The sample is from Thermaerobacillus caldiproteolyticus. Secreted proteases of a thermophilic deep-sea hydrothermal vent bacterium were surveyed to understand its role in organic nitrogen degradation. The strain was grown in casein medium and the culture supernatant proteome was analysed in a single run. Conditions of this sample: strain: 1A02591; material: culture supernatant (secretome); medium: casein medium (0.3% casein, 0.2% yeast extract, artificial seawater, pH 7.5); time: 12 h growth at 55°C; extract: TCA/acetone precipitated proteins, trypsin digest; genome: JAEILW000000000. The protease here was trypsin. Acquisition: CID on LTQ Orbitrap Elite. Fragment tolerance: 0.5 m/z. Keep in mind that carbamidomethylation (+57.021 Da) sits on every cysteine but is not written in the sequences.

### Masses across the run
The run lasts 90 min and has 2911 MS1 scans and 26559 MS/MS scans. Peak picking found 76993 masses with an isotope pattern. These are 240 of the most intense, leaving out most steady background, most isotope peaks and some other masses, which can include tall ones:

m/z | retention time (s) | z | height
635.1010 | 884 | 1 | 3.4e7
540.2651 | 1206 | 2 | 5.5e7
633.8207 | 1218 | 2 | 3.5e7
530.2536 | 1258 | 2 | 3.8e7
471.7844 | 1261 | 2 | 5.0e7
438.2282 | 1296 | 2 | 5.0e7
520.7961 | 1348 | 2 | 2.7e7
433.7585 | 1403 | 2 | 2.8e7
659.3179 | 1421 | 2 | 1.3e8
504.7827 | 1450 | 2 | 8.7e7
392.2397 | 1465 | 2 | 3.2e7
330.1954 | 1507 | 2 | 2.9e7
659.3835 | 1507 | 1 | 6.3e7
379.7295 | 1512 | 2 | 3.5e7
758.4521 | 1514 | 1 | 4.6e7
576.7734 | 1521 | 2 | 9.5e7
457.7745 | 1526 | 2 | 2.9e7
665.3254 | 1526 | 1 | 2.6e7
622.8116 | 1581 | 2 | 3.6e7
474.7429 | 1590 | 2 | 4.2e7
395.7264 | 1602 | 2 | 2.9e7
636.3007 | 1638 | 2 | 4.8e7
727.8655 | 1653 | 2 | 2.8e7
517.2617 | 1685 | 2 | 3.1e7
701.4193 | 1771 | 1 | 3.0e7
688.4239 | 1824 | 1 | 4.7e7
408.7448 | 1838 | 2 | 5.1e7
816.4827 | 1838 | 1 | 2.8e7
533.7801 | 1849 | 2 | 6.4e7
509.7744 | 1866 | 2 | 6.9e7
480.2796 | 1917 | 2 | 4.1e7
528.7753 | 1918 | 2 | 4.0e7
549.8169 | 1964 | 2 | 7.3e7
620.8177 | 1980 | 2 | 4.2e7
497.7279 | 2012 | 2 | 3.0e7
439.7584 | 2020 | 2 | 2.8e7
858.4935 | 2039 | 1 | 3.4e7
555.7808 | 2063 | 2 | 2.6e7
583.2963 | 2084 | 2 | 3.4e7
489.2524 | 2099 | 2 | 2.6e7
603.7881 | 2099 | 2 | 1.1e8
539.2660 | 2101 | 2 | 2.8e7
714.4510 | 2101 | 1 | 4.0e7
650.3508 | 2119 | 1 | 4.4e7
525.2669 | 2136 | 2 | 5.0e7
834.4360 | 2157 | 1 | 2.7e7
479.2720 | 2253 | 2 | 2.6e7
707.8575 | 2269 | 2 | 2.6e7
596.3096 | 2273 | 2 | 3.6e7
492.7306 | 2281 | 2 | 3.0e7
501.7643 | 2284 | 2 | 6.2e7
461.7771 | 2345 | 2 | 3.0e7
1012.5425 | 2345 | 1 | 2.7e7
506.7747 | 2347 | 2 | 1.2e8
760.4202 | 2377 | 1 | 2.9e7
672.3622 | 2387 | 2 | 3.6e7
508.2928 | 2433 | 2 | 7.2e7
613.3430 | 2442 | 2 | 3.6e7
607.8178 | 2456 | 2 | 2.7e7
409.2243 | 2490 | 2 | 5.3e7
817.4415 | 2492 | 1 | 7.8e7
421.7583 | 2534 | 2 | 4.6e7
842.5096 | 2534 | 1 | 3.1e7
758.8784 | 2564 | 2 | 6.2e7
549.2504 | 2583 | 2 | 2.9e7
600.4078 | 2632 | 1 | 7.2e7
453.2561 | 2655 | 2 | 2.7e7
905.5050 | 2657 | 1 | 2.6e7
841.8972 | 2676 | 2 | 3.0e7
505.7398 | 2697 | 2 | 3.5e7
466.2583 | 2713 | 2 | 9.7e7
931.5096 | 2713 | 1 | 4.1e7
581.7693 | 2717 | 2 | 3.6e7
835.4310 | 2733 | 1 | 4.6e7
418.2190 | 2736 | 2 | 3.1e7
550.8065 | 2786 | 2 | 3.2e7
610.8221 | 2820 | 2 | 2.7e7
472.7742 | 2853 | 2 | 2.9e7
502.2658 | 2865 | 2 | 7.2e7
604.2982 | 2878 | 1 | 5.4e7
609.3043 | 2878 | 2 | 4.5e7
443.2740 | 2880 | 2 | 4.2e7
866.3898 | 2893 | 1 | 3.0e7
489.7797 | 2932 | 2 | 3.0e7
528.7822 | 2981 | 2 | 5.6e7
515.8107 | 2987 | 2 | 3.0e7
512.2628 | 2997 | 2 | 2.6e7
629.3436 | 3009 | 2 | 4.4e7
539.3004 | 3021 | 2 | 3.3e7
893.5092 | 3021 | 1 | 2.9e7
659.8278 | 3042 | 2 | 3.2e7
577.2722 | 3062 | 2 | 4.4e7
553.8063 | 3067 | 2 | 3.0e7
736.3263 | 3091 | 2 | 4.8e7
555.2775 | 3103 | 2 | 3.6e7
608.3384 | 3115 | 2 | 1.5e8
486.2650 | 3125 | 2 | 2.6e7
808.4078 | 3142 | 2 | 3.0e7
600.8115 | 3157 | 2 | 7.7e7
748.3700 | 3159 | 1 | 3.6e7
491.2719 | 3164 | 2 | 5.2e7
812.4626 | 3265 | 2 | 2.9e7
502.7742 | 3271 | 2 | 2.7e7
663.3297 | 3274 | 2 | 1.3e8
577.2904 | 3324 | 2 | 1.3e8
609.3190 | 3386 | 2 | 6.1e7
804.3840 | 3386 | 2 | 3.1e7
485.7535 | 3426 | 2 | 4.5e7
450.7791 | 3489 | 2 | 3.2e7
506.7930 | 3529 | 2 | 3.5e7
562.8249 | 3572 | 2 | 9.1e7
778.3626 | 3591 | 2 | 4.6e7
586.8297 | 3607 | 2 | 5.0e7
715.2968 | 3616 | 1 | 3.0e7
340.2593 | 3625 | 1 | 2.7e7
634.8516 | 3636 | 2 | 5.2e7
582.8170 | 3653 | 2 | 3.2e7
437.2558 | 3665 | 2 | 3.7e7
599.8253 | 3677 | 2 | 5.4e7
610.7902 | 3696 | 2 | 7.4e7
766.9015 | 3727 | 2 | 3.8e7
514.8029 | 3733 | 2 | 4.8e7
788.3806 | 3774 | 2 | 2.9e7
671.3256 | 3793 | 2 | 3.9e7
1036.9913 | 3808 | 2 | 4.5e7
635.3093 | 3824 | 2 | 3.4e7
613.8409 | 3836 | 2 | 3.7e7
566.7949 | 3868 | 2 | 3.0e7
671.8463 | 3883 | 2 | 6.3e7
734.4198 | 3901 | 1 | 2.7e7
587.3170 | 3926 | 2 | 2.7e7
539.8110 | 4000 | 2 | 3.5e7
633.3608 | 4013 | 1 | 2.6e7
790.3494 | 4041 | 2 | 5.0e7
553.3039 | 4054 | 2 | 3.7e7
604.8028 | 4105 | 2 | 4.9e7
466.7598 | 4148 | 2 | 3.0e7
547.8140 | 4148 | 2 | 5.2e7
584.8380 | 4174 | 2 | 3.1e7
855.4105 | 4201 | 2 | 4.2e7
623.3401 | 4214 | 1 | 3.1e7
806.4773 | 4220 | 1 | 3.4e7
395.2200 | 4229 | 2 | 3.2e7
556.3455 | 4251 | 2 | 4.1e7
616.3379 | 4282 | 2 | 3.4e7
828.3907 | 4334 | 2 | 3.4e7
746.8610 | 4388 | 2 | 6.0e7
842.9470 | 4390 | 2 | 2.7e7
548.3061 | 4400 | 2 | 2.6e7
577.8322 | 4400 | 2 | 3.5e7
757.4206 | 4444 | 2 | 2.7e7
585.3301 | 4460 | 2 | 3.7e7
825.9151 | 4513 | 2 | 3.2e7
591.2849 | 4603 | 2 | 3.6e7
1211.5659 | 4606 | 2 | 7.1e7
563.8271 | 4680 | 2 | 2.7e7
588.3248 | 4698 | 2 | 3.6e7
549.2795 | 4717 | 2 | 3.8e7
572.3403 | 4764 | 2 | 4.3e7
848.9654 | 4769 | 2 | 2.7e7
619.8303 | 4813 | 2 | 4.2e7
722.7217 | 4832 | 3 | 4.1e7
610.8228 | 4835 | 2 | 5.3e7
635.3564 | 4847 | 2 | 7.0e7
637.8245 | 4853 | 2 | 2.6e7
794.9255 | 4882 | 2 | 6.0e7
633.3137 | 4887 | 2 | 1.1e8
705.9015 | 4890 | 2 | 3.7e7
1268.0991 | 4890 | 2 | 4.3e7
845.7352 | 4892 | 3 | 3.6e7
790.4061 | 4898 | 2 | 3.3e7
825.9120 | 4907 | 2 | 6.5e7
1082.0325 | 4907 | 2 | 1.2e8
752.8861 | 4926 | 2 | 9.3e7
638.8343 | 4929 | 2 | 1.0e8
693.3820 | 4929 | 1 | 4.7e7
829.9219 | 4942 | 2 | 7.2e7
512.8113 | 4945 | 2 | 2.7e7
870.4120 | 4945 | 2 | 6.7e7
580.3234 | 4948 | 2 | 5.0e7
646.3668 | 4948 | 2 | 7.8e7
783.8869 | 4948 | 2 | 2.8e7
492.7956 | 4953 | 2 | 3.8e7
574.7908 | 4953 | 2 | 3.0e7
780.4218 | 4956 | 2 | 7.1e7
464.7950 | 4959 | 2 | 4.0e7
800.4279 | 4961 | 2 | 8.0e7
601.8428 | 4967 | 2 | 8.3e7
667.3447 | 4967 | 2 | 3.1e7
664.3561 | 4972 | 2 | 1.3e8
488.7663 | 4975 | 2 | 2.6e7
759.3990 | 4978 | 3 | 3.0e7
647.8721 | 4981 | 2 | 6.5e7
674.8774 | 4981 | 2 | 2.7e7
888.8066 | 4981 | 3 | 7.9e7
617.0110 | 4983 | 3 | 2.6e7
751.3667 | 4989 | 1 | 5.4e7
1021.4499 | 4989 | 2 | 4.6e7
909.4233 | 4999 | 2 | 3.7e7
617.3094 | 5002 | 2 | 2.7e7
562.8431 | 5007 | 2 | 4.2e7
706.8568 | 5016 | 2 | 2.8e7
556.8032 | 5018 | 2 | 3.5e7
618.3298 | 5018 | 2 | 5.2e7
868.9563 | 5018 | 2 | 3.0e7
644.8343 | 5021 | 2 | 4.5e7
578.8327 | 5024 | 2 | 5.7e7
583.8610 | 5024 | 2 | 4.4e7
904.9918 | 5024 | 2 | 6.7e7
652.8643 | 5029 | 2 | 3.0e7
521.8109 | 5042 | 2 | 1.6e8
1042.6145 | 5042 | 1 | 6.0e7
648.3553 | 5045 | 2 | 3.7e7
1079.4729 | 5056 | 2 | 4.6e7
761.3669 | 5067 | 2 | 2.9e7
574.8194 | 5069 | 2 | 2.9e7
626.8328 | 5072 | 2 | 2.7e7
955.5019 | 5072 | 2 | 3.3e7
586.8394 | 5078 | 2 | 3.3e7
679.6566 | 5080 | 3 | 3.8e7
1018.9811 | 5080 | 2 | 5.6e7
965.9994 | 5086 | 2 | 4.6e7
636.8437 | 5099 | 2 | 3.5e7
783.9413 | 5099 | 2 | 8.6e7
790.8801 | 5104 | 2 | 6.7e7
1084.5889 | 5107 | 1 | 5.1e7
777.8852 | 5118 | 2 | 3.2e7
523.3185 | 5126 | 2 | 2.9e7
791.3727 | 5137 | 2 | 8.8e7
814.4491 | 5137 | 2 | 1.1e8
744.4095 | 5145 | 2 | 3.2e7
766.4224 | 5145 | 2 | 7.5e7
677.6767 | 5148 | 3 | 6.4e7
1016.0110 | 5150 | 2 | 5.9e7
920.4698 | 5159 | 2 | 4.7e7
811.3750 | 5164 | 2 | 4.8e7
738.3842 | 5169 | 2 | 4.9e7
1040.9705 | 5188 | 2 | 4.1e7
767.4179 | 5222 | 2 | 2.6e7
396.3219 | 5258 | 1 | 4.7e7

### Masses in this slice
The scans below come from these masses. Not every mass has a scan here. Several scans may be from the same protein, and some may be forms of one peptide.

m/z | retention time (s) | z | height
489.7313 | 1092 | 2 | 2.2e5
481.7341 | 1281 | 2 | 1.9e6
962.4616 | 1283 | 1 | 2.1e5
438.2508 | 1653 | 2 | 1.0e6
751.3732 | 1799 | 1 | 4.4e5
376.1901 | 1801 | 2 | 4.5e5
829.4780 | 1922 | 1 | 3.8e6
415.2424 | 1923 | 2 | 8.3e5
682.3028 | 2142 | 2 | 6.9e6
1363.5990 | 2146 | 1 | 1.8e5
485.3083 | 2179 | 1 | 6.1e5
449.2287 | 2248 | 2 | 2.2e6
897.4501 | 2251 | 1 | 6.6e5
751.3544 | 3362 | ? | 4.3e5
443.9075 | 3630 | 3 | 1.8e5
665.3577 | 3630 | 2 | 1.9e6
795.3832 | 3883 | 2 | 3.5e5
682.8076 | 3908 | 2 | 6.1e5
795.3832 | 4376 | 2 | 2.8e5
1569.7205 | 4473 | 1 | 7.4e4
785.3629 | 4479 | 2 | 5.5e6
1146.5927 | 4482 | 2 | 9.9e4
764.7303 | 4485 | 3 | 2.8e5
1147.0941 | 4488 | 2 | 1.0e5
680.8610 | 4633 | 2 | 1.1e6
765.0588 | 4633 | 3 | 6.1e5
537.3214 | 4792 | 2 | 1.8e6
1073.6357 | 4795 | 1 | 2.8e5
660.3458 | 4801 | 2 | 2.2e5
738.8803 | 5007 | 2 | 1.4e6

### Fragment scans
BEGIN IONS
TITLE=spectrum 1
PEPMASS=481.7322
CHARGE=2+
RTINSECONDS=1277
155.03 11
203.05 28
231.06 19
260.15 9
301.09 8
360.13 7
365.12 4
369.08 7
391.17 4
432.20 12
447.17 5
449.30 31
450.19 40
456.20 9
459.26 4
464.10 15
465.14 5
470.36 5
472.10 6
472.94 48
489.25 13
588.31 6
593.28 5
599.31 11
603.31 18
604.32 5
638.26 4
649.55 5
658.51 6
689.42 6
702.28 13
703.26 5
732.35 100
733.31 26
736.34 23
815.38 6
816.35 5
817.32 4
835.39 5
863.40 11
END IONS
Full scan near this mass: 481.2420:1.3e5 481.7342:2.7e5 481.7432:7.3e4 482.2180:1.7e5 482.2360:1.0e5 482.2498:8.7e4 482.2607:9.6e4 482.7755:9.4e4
Best hit: VMENENVK
Estimated probability: 99%
Alternative assignments: none in contention
From: Phosphoglucosamine mutase (glmM, A0A7V9Z8Z9, Thermaerobacillus caldiproteolyticus)
Peak assignments: 732.35 is y6; 472.94 is precursor-H2O++; 203.05 is a2; 733.31 is y6 isotope; 231.06 is b2; 603.31 is y5; 489.25 is y4; 432.20 is y7++; 863.40 is y7; 456.20 is b4-H2O; 816.35 is b7; 604.32 is y5 isotope

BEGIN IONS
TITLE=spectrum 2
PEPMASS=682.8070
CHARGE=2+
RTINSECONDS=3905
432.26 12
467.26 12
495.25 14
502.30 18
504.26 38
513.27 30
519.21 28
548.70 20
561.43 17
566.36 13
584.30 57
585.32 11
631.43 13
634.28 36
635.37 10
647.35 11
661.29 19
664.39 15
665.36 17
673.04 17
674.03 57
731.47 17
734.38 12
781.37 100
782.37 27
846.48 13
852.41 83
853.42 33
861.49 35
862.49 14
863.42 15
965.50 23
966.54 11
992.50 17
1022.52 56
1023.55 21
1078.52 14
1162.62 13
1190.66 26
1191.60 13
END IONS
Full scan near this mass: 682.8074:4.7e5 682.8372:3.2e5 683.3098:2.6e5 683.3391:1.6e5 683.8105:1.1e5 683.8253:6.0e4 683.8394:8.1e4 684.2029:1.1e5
Best hit: GADVGLAFDGDGDR
Estimated probability: 99%
Alternative assignments: none in contention
From: Phosphoglucosamine mutase (glmM, A0A7V9Z8Z9, Thermaerobacillus caldiproteolyticus)
Peak assignments: 781.37 is y7; 852.41 is y8; 674.03 is precursor-H2O++; 584.30 is b7; 1022.52 is y10; 634.28 is y6; 853.42 is y8 isotope; 513.27 is b6; 519.21 is y5; 782.37 is y7 isotope; 1190.66 is b13; 965.50 is y9; 1023.55 is y10 isotope; 731.47 is b8; 561.43 is y11++; 495.25 is b6-H2O; 846.48 is b9; 566.36 is b7-H2O; 1191.60 is b13 isotope; 966.54 is y9 isotope; 585.32 is b7 isotope; 635.37 is y6 isotope

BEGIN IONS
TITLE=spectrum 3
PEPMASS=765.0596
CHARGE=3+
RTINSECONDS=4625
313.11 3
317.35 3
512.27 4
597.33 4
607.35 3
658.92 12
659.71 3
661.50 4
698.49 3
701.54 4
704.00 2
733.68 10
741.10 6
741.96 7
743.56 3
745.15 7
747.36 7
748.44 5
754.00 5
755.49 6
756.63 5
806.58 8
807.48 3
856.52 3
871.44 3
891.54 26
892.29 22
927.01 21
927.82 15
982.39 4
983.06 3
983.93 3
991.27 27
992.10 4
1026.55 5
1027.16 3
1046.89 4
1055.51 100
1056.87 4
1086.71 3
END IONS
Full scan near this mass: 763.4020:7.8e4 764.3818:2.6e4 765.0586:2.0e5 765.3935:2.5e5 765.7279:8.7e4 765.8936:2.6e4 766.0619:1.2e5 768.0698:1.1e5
Best hit: ALGAQAGIMISASHNPVQDN(+0.98)GIK
Estimated probability: 75%
Alternative assignments: none in contention
From: Phosphoglucosamine mutase (glmM, A0A7V9Z8Z9, Thermaerobacillus caldiproteolyticus), if the peptide is right
Peak assignments: 1055.51 is y21++; 991.27 is y19++; 891.54 is y17++; 927.01 is y18++; 806.58 is y15++; 741.10 is y14++; 1026.55 is y20++; 512.27 is b6; 317.35 is y3; 871.44 is y8; 313.11 is b4

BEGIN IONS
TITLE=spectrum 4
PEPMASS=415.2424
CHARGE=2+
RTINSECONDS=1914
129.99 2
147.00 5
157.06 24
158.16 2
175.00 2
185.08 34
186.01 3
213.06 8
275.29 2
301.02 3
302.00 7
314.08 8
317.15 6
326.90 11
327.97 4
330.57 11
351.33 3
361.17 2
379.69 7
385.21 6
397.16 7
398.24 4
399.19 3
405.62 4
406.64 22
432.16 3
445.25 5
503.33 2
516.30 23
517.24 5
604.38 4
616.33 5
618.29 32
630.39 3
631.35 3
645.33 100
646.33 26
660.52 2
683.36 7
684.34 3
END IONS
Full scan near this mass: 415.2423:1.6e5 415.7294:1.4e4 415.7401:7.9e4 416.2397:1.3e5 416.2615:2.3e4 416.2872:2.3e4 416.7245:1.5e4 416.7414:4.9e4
Best hit: ALEAQGIK
Estimated probability: 99%
Alternative assignments: none in contention
From: Phosphoglucosamine mutase (glmM, A0A7V9Z8Z9, Thermaerobacillus caldiproteolyticus)
Peak assignments: 645.33 is y6; 185.08 is b2; 646.33 is y6 isotope; 157.06 is a2; 516.30 is y5; 314.08 is b3; 379.69 is y7++; 683.36 is b7; 385.21 is b4; 317.15 is y3; 517.24 is y5 isotope; 147.00 is y1; 445.25 is y4; 684.34 is b7 isotope

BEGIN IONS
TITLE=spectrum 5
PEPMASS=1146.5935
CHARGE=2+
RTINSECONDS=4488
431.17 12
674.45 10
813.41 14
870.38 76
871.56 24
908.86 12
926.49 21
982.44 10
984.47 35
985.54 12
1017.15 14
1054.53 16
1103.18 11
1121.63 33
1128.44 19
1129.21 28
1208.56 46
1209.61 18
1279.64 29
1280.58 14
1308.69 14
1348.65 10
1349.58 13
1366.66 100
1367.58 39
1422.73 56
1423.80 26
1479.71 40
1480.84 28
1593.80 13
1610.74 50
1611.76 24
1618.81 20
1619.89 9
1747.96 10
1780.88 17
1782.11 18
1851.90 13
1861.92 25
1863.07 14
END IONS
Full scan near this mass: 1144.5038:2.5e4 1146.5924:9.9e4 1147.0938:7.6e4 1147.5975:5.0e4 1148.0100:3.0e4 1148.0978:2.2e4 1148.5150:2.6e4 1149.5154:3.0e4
Best hit: ALGAQAGIMISASHNPVQDNGIK
Estimated probability: 99%
Alternative assignments: none in contention
From: Phosphoglucosamine mutase (glmM, A0A7V9Z8Z9, Thermaerobacillus caldiproteolyticus)
Peak assignments: 1366.66 is y13; 870.38 is y8; 1422.73 is b15; 1610.74 is y15; 1208.56 is y11; 1479.71 is y14; 1367.58 is y13 isotope; 984.47 is y9; 1121.63 is y10; 1279.64 is y12; 1480.84 is y14 isotope; 1423.80 is b15 isotope; 1861.92 is b19; 1611.76 is y15 isotope; 871.56 is y8 isotope; 926.49 is b10; 1618.81 is b17; 1209.61 is y11 isotope; 1780.88 is y17; 1054.53 is y21++; 1280.58 is y12 isotope; 1308.69 is b14; 1863.07 is b19 isotope; 1017.15 is b21++ or y20-H2O++; 813.41 is b9; 1593.80 is y15-NH3; 1349.58 is y13-NH3; 1851.90 is y18; 431.17 is y4; 985.54 is y9 isotope; 674.45 is y6; 1348.65 is y13-H2O; 1619.89 is b17 isotope

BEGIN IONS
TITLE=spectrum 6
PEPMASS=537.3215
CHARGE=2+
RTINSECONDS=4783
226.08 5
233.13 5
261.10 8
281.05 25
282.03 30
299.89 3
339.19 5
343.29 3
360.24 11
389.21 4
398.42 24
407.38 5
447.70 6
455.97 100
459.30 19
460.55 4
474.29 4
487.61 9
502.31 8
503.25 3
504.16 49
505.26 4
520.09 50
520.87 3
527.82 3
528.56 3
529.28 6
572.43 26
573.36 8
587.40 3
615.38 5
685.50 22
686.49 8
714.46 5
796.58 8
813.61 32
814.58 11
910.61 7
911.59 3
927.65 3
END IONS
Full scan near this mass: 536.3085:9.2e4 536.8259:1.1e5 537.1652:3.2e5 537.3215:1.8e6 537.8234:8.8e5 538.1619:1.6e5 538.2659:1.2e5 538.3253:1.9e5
Best hit: YPQLLVNVK
Estimated probability: 99%
Alternative assignments: none in contention
From: Phosphoglucosamine mutase (glmM, A0A7V9Z8Z9, Thermaerobacillus caldiproteolyticus)
Peak assignments: 455.97 is y8++; 813.61 is y7; 572.43 is y5; 685.50 is y6; 459.30 is y4; 814.58 is y7 isotope; 360.24 is y3; 686.49 is y6 isotope; 796.58 is y7-NH3; 573.36 is y5 isotope; 502.31 is b4; 261.10 is b2; 714.46 is b6; 615.38 is b5; 233.13 is a2; 407.38 is y7++; 474.29 is a4; 389.21 is b3; 503.25 is b4 isotope; 587.40 is a5; 927.65 is b8

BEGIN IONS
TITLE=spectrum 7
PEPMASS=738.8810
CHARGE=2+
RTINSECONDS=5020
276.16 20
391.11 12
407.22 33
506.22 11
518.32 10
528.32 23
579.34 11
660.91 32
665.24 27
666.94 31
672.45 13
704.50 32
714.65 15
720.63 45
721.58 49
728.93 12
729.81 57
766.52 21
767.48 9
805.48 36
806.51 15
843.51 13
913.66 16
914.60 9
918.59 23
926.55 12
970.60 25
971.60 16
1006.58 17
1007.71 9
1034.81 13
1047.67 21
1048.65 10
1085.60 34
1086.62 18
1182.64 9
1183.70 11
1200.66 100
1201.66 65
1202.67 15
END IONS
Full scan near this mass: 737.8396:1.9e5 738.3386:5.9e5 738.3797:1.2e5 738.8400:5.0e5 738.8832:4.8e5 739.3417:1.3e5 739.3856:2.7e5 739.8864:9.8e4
Best hit: GVAN(+0.98)SELTPELAFK
Estimated probability: 75%
Alternative assignments: none in contention
From: Phosphoglucosamine mutase (glmM, A0A7V9Z8Z9, Thermaerobacillus caldiproteolyticus), if the peptide is right
Peak assignments: 729.81 is precursor-H2O++; 805.48 is y7; 704.50 is y6; 660.91 is y12++; 918.59 is y8; 1047.67 is y9; 276.16 is y2-H2O; 806.51 is y7 isotope; 672.45 is b7; 1183.70 is b12; 1048.65 is y9 isotope

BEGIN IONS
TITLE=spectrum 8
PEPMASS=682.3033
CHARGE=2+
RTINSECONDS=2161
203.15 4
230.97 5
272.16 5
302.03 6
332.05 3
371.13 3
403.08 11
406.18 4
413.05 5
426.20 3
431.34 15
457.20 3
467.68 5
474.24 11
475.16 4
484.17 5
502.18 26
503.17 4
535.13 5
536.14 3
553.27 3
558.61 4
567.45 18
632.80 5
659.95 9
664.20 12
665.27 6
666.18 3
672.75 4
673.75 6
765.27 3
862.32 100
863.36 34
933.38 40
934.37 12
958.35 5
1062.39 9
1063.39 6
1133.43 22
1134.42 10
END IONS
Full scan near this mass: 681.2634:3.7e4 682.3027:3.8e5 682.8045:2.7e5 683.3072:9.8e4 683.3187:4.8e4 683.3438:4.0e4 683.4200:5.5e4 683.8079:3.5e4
Best hit: VMAEAPTEEACR
Estimated probability: 99%
Alternative assignments: none in contention
From: Phosphoglucosamine mutase (glmM, A0A7V9Z8Z9, Thermaerobacillus caldiproteolyticus)
Peak assignments: 862.32 is y7; 933.38 is y8; 863.36 is y7 isotope; 502.18 is b5; 1133.43 is y10; 567.45 is y10++; 431.34 is b4 or y7++; 664.20 is y5; 934.37 is y8 isotope; 403.08 is a4; 474.24 is a5; 1134.42 is y10 isotope; 1062.39 is y9; 665.27 is y5 isotope; 302.03 is b3; 1063.39 is y9 isotope; 413.05 is b4-H2O; 632.80 is y11++; 230.97 is b2; 535.13 is y4; 484.17 is b5-H2O; 958.35 is b9; 406.18 is y3; 503.17 is b5 isotope; 203.15 is a2; 765.27 is y6

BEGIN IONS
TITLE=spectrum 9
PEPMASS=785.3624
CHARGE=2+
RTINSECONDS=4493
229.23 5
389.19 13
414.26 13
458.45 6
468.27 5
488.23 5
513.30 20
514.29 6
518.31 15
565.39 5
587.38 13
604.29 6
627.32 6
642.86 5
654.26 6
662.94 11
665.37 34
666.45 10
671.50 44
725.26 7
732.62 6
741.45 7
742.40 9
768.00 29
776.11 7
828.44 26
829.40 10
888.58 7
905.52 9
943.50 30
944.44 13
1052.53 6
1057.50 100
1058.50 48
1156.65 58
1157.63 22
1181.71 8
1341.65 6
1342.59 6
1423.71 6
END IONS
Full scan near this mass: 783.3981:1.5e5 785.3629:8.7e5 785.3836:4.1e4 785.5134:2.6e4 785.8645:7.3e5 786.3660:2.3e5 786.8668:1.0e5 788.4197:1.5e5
Best hit: DLGQVNDYFEGGQK
Estimated probability: 99%
Alternative assignments: none in contention
From: Phosphoglucosamine mutase (glmM, A0A7V9Z8Z9, Thermaerobacillus caldiproteolyticus)
Peak assignments: 1057.50 is y9; 1156.65 is y10; 1058.50 is y9 isotope; 671.50 is y12++; 665.37 is y6; 943.50 is y8; 828.44 is y7; 1157.63 is y10 isotope; 513.30 is b5; 518.31 is y5; 414.26 is b4; 944.44 is y8 isotope; 389.19 is y4; 829.40 is y7 isotope; 666.45 is y6 isotope; 742.40 is b7; 905.52 is b8; 1181.71 is b10; 725.26 is b7-NH3; 1341.65 is y12; 627.32 is b6; 1052.53 is b9; 514.29 is b5 isotope; 1423.71 is b13; 1342.59 is y12 isotope; 229.23 is b2; 642.86 is y11++

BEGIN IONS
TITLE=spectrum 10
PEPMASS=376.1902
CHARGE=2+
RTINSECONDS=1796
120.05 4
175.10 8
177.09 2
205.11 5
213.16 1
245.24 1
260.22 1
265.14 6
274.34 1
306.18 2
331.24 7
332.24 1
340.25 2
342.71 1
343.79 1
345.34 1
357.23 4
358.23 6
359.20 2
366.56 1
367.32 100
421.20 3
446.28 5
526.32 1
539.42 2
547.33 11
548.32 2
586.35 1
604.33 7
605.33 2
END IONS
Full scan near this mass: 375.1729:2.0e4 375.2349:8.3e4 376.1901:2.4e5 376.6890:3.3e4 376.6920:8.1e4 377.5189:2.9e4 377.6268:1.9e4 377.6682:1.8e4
Best hit: FGTDGVR
Estimated probability: 99%
Alternative assignments: none in contention
From: Phosphoglucosamine mutase (glmM, A0A7V9Z8Z9, Thermaerobacillus caldiproteolyticus)
Peak assignments: 367.32 is precursor-H2O++; 547.33 is y5; 175.10 is y1; 604.33 is y6; 331.24 is y3; 265.14 is y5-H2O++; 205.11 is b2; 446.28 is y4; 421.20 is b4; 306.18 is b3; 548.32 is y5 isotope; 605.33 is y6 isotope

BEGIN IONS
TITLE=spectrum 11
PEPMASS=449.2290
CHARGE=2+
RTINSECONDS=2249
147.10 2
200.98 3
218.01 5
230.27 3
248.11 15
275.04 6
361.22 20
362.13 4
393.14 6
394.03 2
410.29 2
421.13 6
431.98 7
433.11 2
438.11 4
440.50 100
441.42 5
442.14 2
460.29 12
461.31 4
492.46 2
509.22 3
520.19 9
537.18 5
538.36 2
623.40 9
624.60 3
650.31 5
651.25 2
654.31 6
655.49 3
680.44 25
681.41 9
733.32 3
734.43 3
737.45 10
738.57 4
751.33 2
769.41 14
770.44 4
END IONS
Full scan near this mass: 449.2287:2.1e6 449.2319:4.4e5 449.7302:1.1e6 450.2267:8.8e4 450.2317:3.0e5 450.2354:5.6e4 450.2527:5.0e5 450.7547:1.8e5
Best hit: CGGYVLTK
Estimated probability: 99%
Alternative assignments: none in contention
From: Phosphoglucosamine mutase (glmM, A0A7V9Z8Z9, Thermaerobacillus caldiproteolyticus)
Peak assignments: 440.50 is precursor-H2O++; 680.44 is y6; 361.22 is y3; 248.11 is y2; 460.29 is y4; 737.45 is y7; 623.40 is y5; 681.41 is y6 isotope; 520.19 is b5-NH3; 275.04 is b3; 218.01 is b2; 650.31 is b6; 537.18 is b5; 362.13 is y3 isotope; 461.31 is y4 isotope; 438.11 is b4; 738.57 is y7 isotope; 509.22 is a5; 624.60 is y5 isotope; 733.32 is b7-H2O; 751.33 is b7; 147.10 is y1; 651.25 is b6 isotope

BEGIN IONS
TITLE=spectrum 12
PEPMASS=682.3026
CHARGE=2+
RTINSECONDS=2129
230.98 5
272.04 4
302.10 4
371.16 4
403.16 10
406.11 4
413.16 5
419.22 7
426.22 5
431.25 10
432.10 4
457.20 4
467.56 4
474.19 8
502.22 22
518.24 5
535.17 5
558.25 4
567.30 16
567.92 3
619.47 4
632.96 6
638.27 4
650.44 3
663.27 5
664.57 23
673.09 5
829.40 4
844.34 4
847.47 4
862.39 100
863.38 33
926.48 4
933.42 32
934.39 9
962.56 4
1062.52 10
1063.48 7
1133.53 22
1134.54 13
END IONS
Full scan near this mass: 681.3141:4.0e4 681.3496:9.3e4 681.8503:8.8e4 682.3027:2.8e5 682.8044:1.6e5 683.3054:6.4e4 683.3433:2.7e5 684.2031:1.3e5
The same precursor as scan 8. Shared peaks include that scan's y3, y4, y7, y8, y9, y10, y10++ and y11++.
Best hit: VMAEAPTEEACR
Estimated probability: 99%
Alternative assignments: none in contention
From: Phosphoglucosamine mutase (glmM, A0A7V9Z8Z9, Thermaerobacillus caldiproteolyticus)
Peak assignments: 862.39 is y7; 863.38 is y7 isotope; 933.42 is y8; 502.22 is b5; 1133.53 is y10; 567.30 is y10++; 1134.54 is y10 isotope; 403.16 is a4; 1062.52 is y9; 431.25 is b4; 934.39 is y8 isotope; 474.19 is a5; 1063.48 is y9 isotope; 632.96 is y11++; 413.16 is b4-H2O; 535.17 is y4; 518.24 is y4-NH3; 230.98 is b2; 829.40 is b8; 406.11 is y3; 302.10 is b3; 558.25 is y10-H2O++; 844.34 is y7-H2O

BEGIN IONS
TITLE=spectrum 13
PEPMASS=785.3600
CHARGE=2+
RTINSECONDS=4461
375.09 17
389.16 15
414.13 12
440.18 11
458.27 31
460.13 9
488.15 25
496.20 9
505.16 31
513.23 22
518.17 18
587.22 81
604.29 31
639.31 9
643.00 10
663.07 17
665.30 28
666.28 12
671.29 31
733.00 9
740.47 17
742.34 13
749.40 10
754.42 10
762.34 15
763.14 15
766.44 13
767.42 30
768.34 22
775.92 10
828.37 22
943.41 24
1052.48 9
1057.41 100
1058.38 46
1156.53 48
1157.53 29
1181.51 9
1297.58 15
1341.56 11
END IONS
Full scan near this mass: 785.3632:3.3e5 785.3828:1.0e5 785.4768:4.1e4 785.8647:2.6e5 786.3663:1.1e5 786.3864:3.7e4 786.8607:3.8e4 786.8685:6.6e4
Same precursor as scan 9. Shared peaks include scan 9's y6, y7, y8, y9, y10, y11++, y12 and y12++.
Best hit: DLGQVNDYFEGGQK
Estimated probability: 99%
Alternative assignments: none in contention
From: Phosphoglucosamine mutase (glmM, A0A7V9Z8Z9, Thermaerobacillus caldiproteolyticus)
Peak assignments: 1057.41 is y9; 1156.53 is y10; 1058.38 is y9 isotope; 671.29 is y12++; 1157.53 is y10 isotope; 665.30 is y6; 943.41 is y8; 513.23 is b5; 828.37 is y7; 518.17 is y5; 389.16 is y4; 742.34 is b7; 666.28 is y6 isotope; 414.13 is b4; 1341.56 is y12; 643.00 is y11++; 496.20 is b5-NH3; 1052.48 is b9; 1181.51 is b10

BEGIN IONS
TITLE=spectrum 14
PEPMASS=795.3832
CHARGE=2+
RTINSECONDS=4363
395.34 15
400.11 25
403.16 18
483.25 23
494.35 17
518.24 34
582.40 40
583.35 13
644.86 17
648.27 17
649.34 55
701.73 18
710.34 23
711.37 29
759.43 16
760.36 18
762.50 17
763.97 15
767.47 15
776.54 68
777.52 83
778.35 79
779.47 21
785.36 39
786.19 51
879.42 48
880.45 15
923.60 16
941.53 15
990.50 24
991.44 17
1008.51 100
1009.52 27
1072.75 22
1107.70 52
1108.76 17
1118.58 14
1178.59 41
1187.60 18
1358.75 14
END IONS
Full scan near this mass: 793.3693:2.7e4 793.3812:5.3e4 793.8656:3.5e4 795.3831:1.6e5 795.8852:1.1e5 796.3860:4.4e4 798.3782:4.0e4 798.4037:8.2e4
Best hit: AVIQAVETEMN(+0.98)GNGR
Estimated probability: 95%
Alternative assignments: none in contention
From: Phosphoglucosamine mutase (glmM, A0A7V9Z8Z9, Thermaerobacillus caldiproteolyticus)
Peak assignments: 1008.51 is y9; 778.35 is y7; 649.34 is y6; 1107.70 is y10; 786.19 is precursor-H2O++; 879.42 is y8; 1178.59 is y11; 582.40 is b6; 518.24 is y5; 711.37 is b7; 1009.52 is y9 isotope; 990.50 is y9-H2O; 483.25 is b5; 710.34 is y13++; 779.47 is y7 isotope; 1187.60 is b11; 403.16 is y4; 760.36 is y7-H2O or y14++; 1108.76 is y10 isotope; 644.86 is y12-H2O++; 923.60 is b9-H2O; 880.45 is y8 isotope; 395.34 is b4-NH3; 941.53 is b9; 1358.75 is b13; 583.35 is b6 isotope

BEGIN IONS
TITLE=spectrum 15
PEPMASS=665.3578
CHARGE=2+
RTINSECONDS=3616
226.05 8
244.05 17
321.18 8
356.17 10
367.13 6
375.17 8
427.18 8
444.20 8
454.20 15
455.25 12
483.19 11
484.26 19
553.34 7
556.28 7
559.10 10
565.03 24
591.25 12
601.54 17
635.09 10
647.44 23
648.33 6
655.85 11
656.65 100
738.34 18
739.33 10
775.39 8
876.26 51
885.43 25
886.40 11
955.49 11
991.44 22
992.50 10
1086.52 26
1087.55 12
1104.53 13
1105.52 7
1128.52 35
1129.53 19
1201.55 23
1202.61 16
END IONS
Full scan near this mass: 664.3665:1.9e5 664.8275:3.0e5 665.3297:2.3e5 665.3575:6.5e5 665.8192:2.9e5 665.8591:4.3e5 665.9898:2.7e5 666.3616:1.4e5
Best hit: KPLSELASEMPK
Estimated probability: 99%
Alternative assignments: none in contention
From: Phosphoglucosamine mutase (glmM, A0A7V9Z8Z9, Thermaerobacillus caldiproteolyticus)
Peak assignments: 656.65 is precursor-H2O++; 1086.52 is b10; 1201.55 is y11; 991.44 is y9; 244.05 is y2; 601.54 is y11++; 1202.61 is y11 isotope; 1104.53 is y10; 591.25 is y5; 955.49 is b9; 992.50 is y9 isotope; 775.39 is y7; 375.17 is y3; 321.18 is b3-H2O; 1105.52 is y10 isotope

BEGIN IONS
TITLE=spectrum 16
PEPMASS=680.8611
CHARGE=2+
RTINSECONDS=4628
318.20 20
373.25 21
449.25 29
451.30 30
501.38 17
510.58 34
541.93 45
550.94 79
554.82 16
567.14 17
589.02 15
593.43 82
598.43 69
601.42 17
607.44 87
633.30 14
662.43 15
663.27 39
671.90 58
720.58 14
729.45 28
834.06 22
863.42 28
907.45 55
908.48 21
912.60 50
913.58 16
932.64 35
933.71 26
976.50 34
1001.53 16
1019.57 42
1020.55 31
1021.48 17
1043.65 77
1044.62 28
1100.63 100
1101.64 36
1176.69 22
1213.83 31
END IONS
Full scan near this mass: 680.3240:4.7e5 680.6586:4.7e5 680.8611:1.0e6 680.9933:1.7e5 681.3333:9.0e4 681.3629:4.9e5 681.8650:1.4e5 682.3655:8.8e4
Best hit: IATVIREEMGIE
Estimated probability: 99%
Alternative assignments: none in contention
From: Phosphoglucosamine mutase (glmM, A0A7V9Z8Z9, Thermaerobacillus caldiproteolyticus)
Peak assignments: 1100.63 is b10; 607.44 is b11++; 550.94 is b10++; 1043.65 is b9; 671.90 is precursor-H2O++; 912.60 is b8; 1101.64 is b10 isotope; 976.50 is y8; 1213.83 is b11; 449.25 is y4; 1044.62 is b9 isotope; 863.42 is y7; 1176.69 is y10; 318.20 is y3; 913.58 is b8 isotope; 589.02 is y10++

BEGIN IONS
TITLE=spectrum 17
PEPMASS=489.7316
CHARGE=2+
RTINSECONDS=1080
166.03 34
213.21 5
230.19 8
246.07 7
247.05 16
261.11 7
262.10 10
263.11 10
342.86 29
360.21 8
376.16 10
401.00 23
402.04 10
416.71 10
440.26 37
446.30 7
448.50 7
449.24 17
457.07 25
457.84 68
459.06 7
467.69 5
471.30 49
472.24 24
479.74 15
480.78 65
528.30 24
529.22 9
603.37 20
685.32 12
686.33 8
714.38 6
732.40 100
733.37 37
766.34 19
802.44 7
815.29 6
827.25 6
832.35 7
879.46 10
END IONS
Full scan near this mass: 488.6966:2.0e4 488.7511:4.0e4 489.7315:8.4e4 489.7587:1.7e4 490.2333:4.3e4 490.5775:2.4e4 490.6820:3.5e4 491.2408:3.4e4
Relative to scan 1, this peptide measures about 16.00 Da heavier. Recurring here: that scan's y5 and y6. Moved by the same mass, divided by the ion's charge: scan 1's b2 to 247.05, b7 to 832.35, y7 to 879.46, y7++ to 440.26.
Best hit: VM(+15.99)ENENVK
Estimated probability: 99%
Alternative assignments: none in contention
From: Phosphoglucosamine mutase (glmM, A0A7V9Z8Z9, Thermaerobacillus caldiproteolyticus)
Peak assignments: 732.40 is y6; 480.78 is precursor-H2O++; 440.26 is y7++; 603.37 is y5; 247.05 is b2; 376.16 is b3; 879.46 is y7; 360.21 is y3; 230.19 is b2-NH3; 832.35 is b7; 714.38 is y6-H2O; 815.29 is b7-NH3

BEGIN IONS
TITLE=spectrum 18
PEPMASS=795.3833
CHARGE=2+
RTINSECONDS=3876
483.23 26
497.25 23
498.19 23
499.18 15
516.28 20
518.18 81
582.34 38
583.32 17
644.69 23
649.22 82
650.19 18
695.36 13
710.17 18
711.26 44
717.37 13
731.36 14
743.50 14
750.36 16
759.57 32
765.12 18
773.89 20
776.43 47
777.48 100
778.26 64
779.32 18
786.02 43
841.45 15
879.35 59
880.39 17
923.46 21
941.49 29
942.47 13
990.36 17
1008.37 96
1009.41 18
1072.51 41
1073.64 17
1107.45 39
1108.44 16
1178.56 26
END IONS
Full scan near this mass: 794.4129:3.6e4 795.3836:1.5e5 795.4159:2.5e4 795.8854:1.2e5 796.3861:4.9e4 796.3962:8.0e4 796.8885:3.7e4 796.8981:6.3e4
The same precursor as scan 14, but 8 min earlier. A modification may sit on another residue here, which would move the fragments between the two sites. The peaks in common include that scan's b9, y5, y6, y7, y8, y9, y10 and y11.
Best hit: AVIQAVETEMNGN(+0.98)GR
Estimated probability: 65%
Alternative assignments: AVIQAVETEMN(+0.98)GNGR (30%)
Positional isomers that this scan does not fully resolve.
From: Phosphoglucosamine mutase (glmM, A0A7V9Z8Z9, Thermaerobacillus caldiproteolyticus)
Peak assignments for the first candidate: 1008.37 is y9; 649.22 is y6; 518.18 is y5; 778.26 is y7; 879.35 is y8; 711.26 is b7; 786.02 is precursor-H2O++; 1072.51 is b10; 1107.45 is y10; 582.34 is b6; 941.49 is b9; 1178.56 is y11; 483.23 is b5; 923.46 is b9-H2O; 650.19 is y6 isotope; 1009.41 is y9 isotope; 779.32 is y7 isotope; 1073.64 is b10 isotope; 583.32 is b6 isotope; 880.39 is y8 isotope; 990.36 is y9-H2O; 1108.44 is y10 isotope; 942.47 is b9 isotope

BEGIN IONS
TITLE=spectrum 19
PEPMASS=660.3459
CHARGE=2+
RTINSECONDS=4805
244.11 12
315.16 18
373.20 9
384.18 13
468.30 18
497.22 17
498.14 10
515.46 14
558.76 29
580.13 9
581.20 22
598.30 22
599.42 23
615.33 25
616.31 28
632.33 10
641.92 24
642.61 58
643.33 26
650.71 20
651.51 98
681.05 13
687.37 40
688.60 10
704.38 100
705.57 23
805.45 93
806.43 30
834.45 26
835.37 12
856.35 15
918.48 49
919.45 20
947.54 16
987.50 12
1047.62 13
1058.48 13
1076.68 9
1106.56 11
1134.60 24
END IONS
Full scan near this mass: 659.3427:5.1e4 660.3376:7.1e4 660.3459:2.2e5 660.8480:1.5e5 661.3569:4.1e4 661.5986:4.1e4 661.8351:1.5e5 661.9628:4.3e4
Best hit: ANSELTPELAFK
Estimated probability: 90%
Alternative assignments: none in contention
From: Phosphoglucosamine mutase (glmM, A0A7V9Z8Z9, Thermaerobacillus caldiproteolyticus)
Peak assignments: 704.38 is y6; 651.51 is precursor-H2O++; 805.45 is y7; 918.48 is y8; 687.37 is y6-NH3; 806.43 is y7 isotope; 616.31 is b6; 1134.60 is y10; 705.57 is y6 isotope; 598.30 is b6-H2O; 919.45 is y8 isotope; 497.22 is b5-H2O; 384.18 is b4-H2O; 1047.62 is y9

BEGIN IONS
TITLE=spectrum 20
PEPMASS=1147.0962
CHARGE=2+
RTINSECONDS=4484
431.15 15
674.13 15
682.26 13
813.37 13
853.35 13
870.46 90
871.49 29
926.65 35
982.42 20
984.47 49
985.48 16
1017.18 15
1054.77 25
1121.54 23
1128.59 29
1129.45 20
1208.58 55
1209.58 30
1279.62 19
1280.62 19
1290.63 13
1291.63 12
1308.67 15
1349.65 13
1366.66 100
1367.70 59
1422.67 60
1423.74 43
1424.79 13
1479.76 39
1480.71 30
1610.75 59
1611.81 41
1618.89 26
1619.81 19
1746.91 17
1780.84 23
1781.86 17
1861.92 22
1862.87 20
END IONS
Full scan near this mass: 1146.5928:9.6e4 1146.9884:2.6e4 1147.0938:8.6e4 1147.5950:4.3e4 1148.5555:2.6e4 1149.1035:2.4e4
Best hit: ALGAQAGIMISASHNPVQDNGIK selected as M+1
Estimated probability: 99%
Alternative assignments: none in contention
From: Phosphoglucosamine mutase (glmM, A0A7V9Z8Z9, Thermaerobacillus caldiproteolyticus)
Peak assignments: 1366.66 is y13; 870.46 is y8; 1422.67 is b15; 1610.75 is y15; 1367.70 is y13 isotope; 1208.58 is y11; 984.47 is y9; 1423.74 is b15 isotope; 1611.81 is y15 isotope; 1479.76 is y14; 926.65 is y18++; 1480.71 is y14 isotope; 1209.58 is y11 isotope; 871.49 is y8 isotope; 1618.89 is b17; 1054.77 is y21++; 1121.54 is y10; 1780.84 is y17; 1861.92 is b19; 1862.87 is b19 isotope; 1280.62 is a14; 1279.62 is y12; 1619.81 is b17 isotope; 1746.91 is b18; 1781.86 is y17 isotope; 985.48 is y9 isotope; 1308.67 is b14; 1017.18 is b21++ or y20-H2O++; 431.15 is y4; 682.26 is b8; 1349.65 is y13-NH3; 1290.63 is b14-H2O; 813.37 is b9; 853.35 is y8-NH3 or y16-H2O++

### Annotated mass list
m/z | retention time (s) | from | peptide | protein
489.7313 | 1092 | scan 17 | VM(+15.99)ENENVK | glmM
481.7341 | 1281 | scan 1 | VMENENVK | glmM
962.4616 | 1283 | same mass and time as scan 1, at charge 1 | VMENENVK | glmM
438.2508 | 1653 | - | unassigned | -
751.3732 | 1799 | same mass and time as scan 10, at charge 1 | FGTDGVR | glmM
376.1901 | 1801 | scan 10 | FGTDGVR | glmM
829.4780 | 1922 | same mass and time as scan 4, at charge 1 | ALEAQGIK | glmM
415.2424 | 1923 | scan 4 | ALEAQGIK | glmM
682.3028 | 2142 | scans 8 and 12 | VMAEAPTEEACR | glmM
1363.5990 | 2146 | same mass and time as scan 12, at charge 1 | VMAEAPTEEACR | glmM
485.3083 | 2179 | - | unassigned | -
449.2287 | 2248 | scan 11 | CGGYVLTK | glmM
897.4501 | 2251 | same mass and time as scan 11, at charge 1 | CGGYVLTK | glmM
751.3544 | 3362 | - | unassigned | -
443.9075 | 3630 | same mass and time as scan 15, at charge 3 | KPLSELASEMPK | glmM
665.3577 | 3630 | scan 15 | KPLSELASEMPK | glmM
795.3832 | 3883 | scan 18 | AVIQAVETEMNGN(+0.98)GR (site uncertain) | glmM
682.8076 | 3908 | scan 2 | GADVGLAFDGDGDR | glmM
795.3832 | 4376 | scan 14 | AVIQAVETEMN(+0.98)GNGR | glmM
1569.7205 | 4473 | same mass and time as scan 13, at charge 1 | DLGQVNDYFEGGQK | glmM
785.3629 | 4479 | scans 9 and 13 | DLGQVNDYFEGGQK | glmM
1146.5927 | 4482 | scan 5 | ALGAQAGIMISASHNPVQDNGIK | glmM
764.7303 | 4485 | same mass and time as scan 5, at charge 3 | ALGAQAGIMISASHNPVQDNGIK | glmM
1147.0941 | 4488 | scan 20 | ALGAQAGIMISASHNPVQDNGIK selected as M+1 | glmM
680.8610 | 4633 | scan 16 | IATVIREEMGIE | glmM
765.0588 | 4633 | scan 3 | ALGAQAGIMISASHNPVQDN(+0.98)GIK (uncertain) | glmM, if the peptide is right
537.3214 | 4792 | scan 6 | YPQLLVNVK | glmM
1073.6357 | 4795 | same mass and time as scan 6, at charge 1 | YPQLLVNVK | glmM
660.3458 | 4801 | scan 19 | ANSELTPELAFK | glmM
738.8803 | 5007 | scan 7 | GVAN(+0.98)SELTPELAFK (uncertain) | glmM, if the peptide is right

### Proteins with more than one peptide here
- Scans 1, 2, 4, 5, 6, 8, 9, 10, 11, 12, 13, 14, 15, 16, 17, 18, 19 and 20: 13 peptides of Phosphoglucosamine mutase (glmM, A0A7V9Z8Z9, Thermaerobacillus caldiproteolyticus). These scans cover residues 5-11, 14-25, 29-36, 88-110, 145-158, 232-245, 293-300, 357-377, 384-406, 420-431 and 437-448 of its 448 residues. Scans 3 and 7 may belong here too.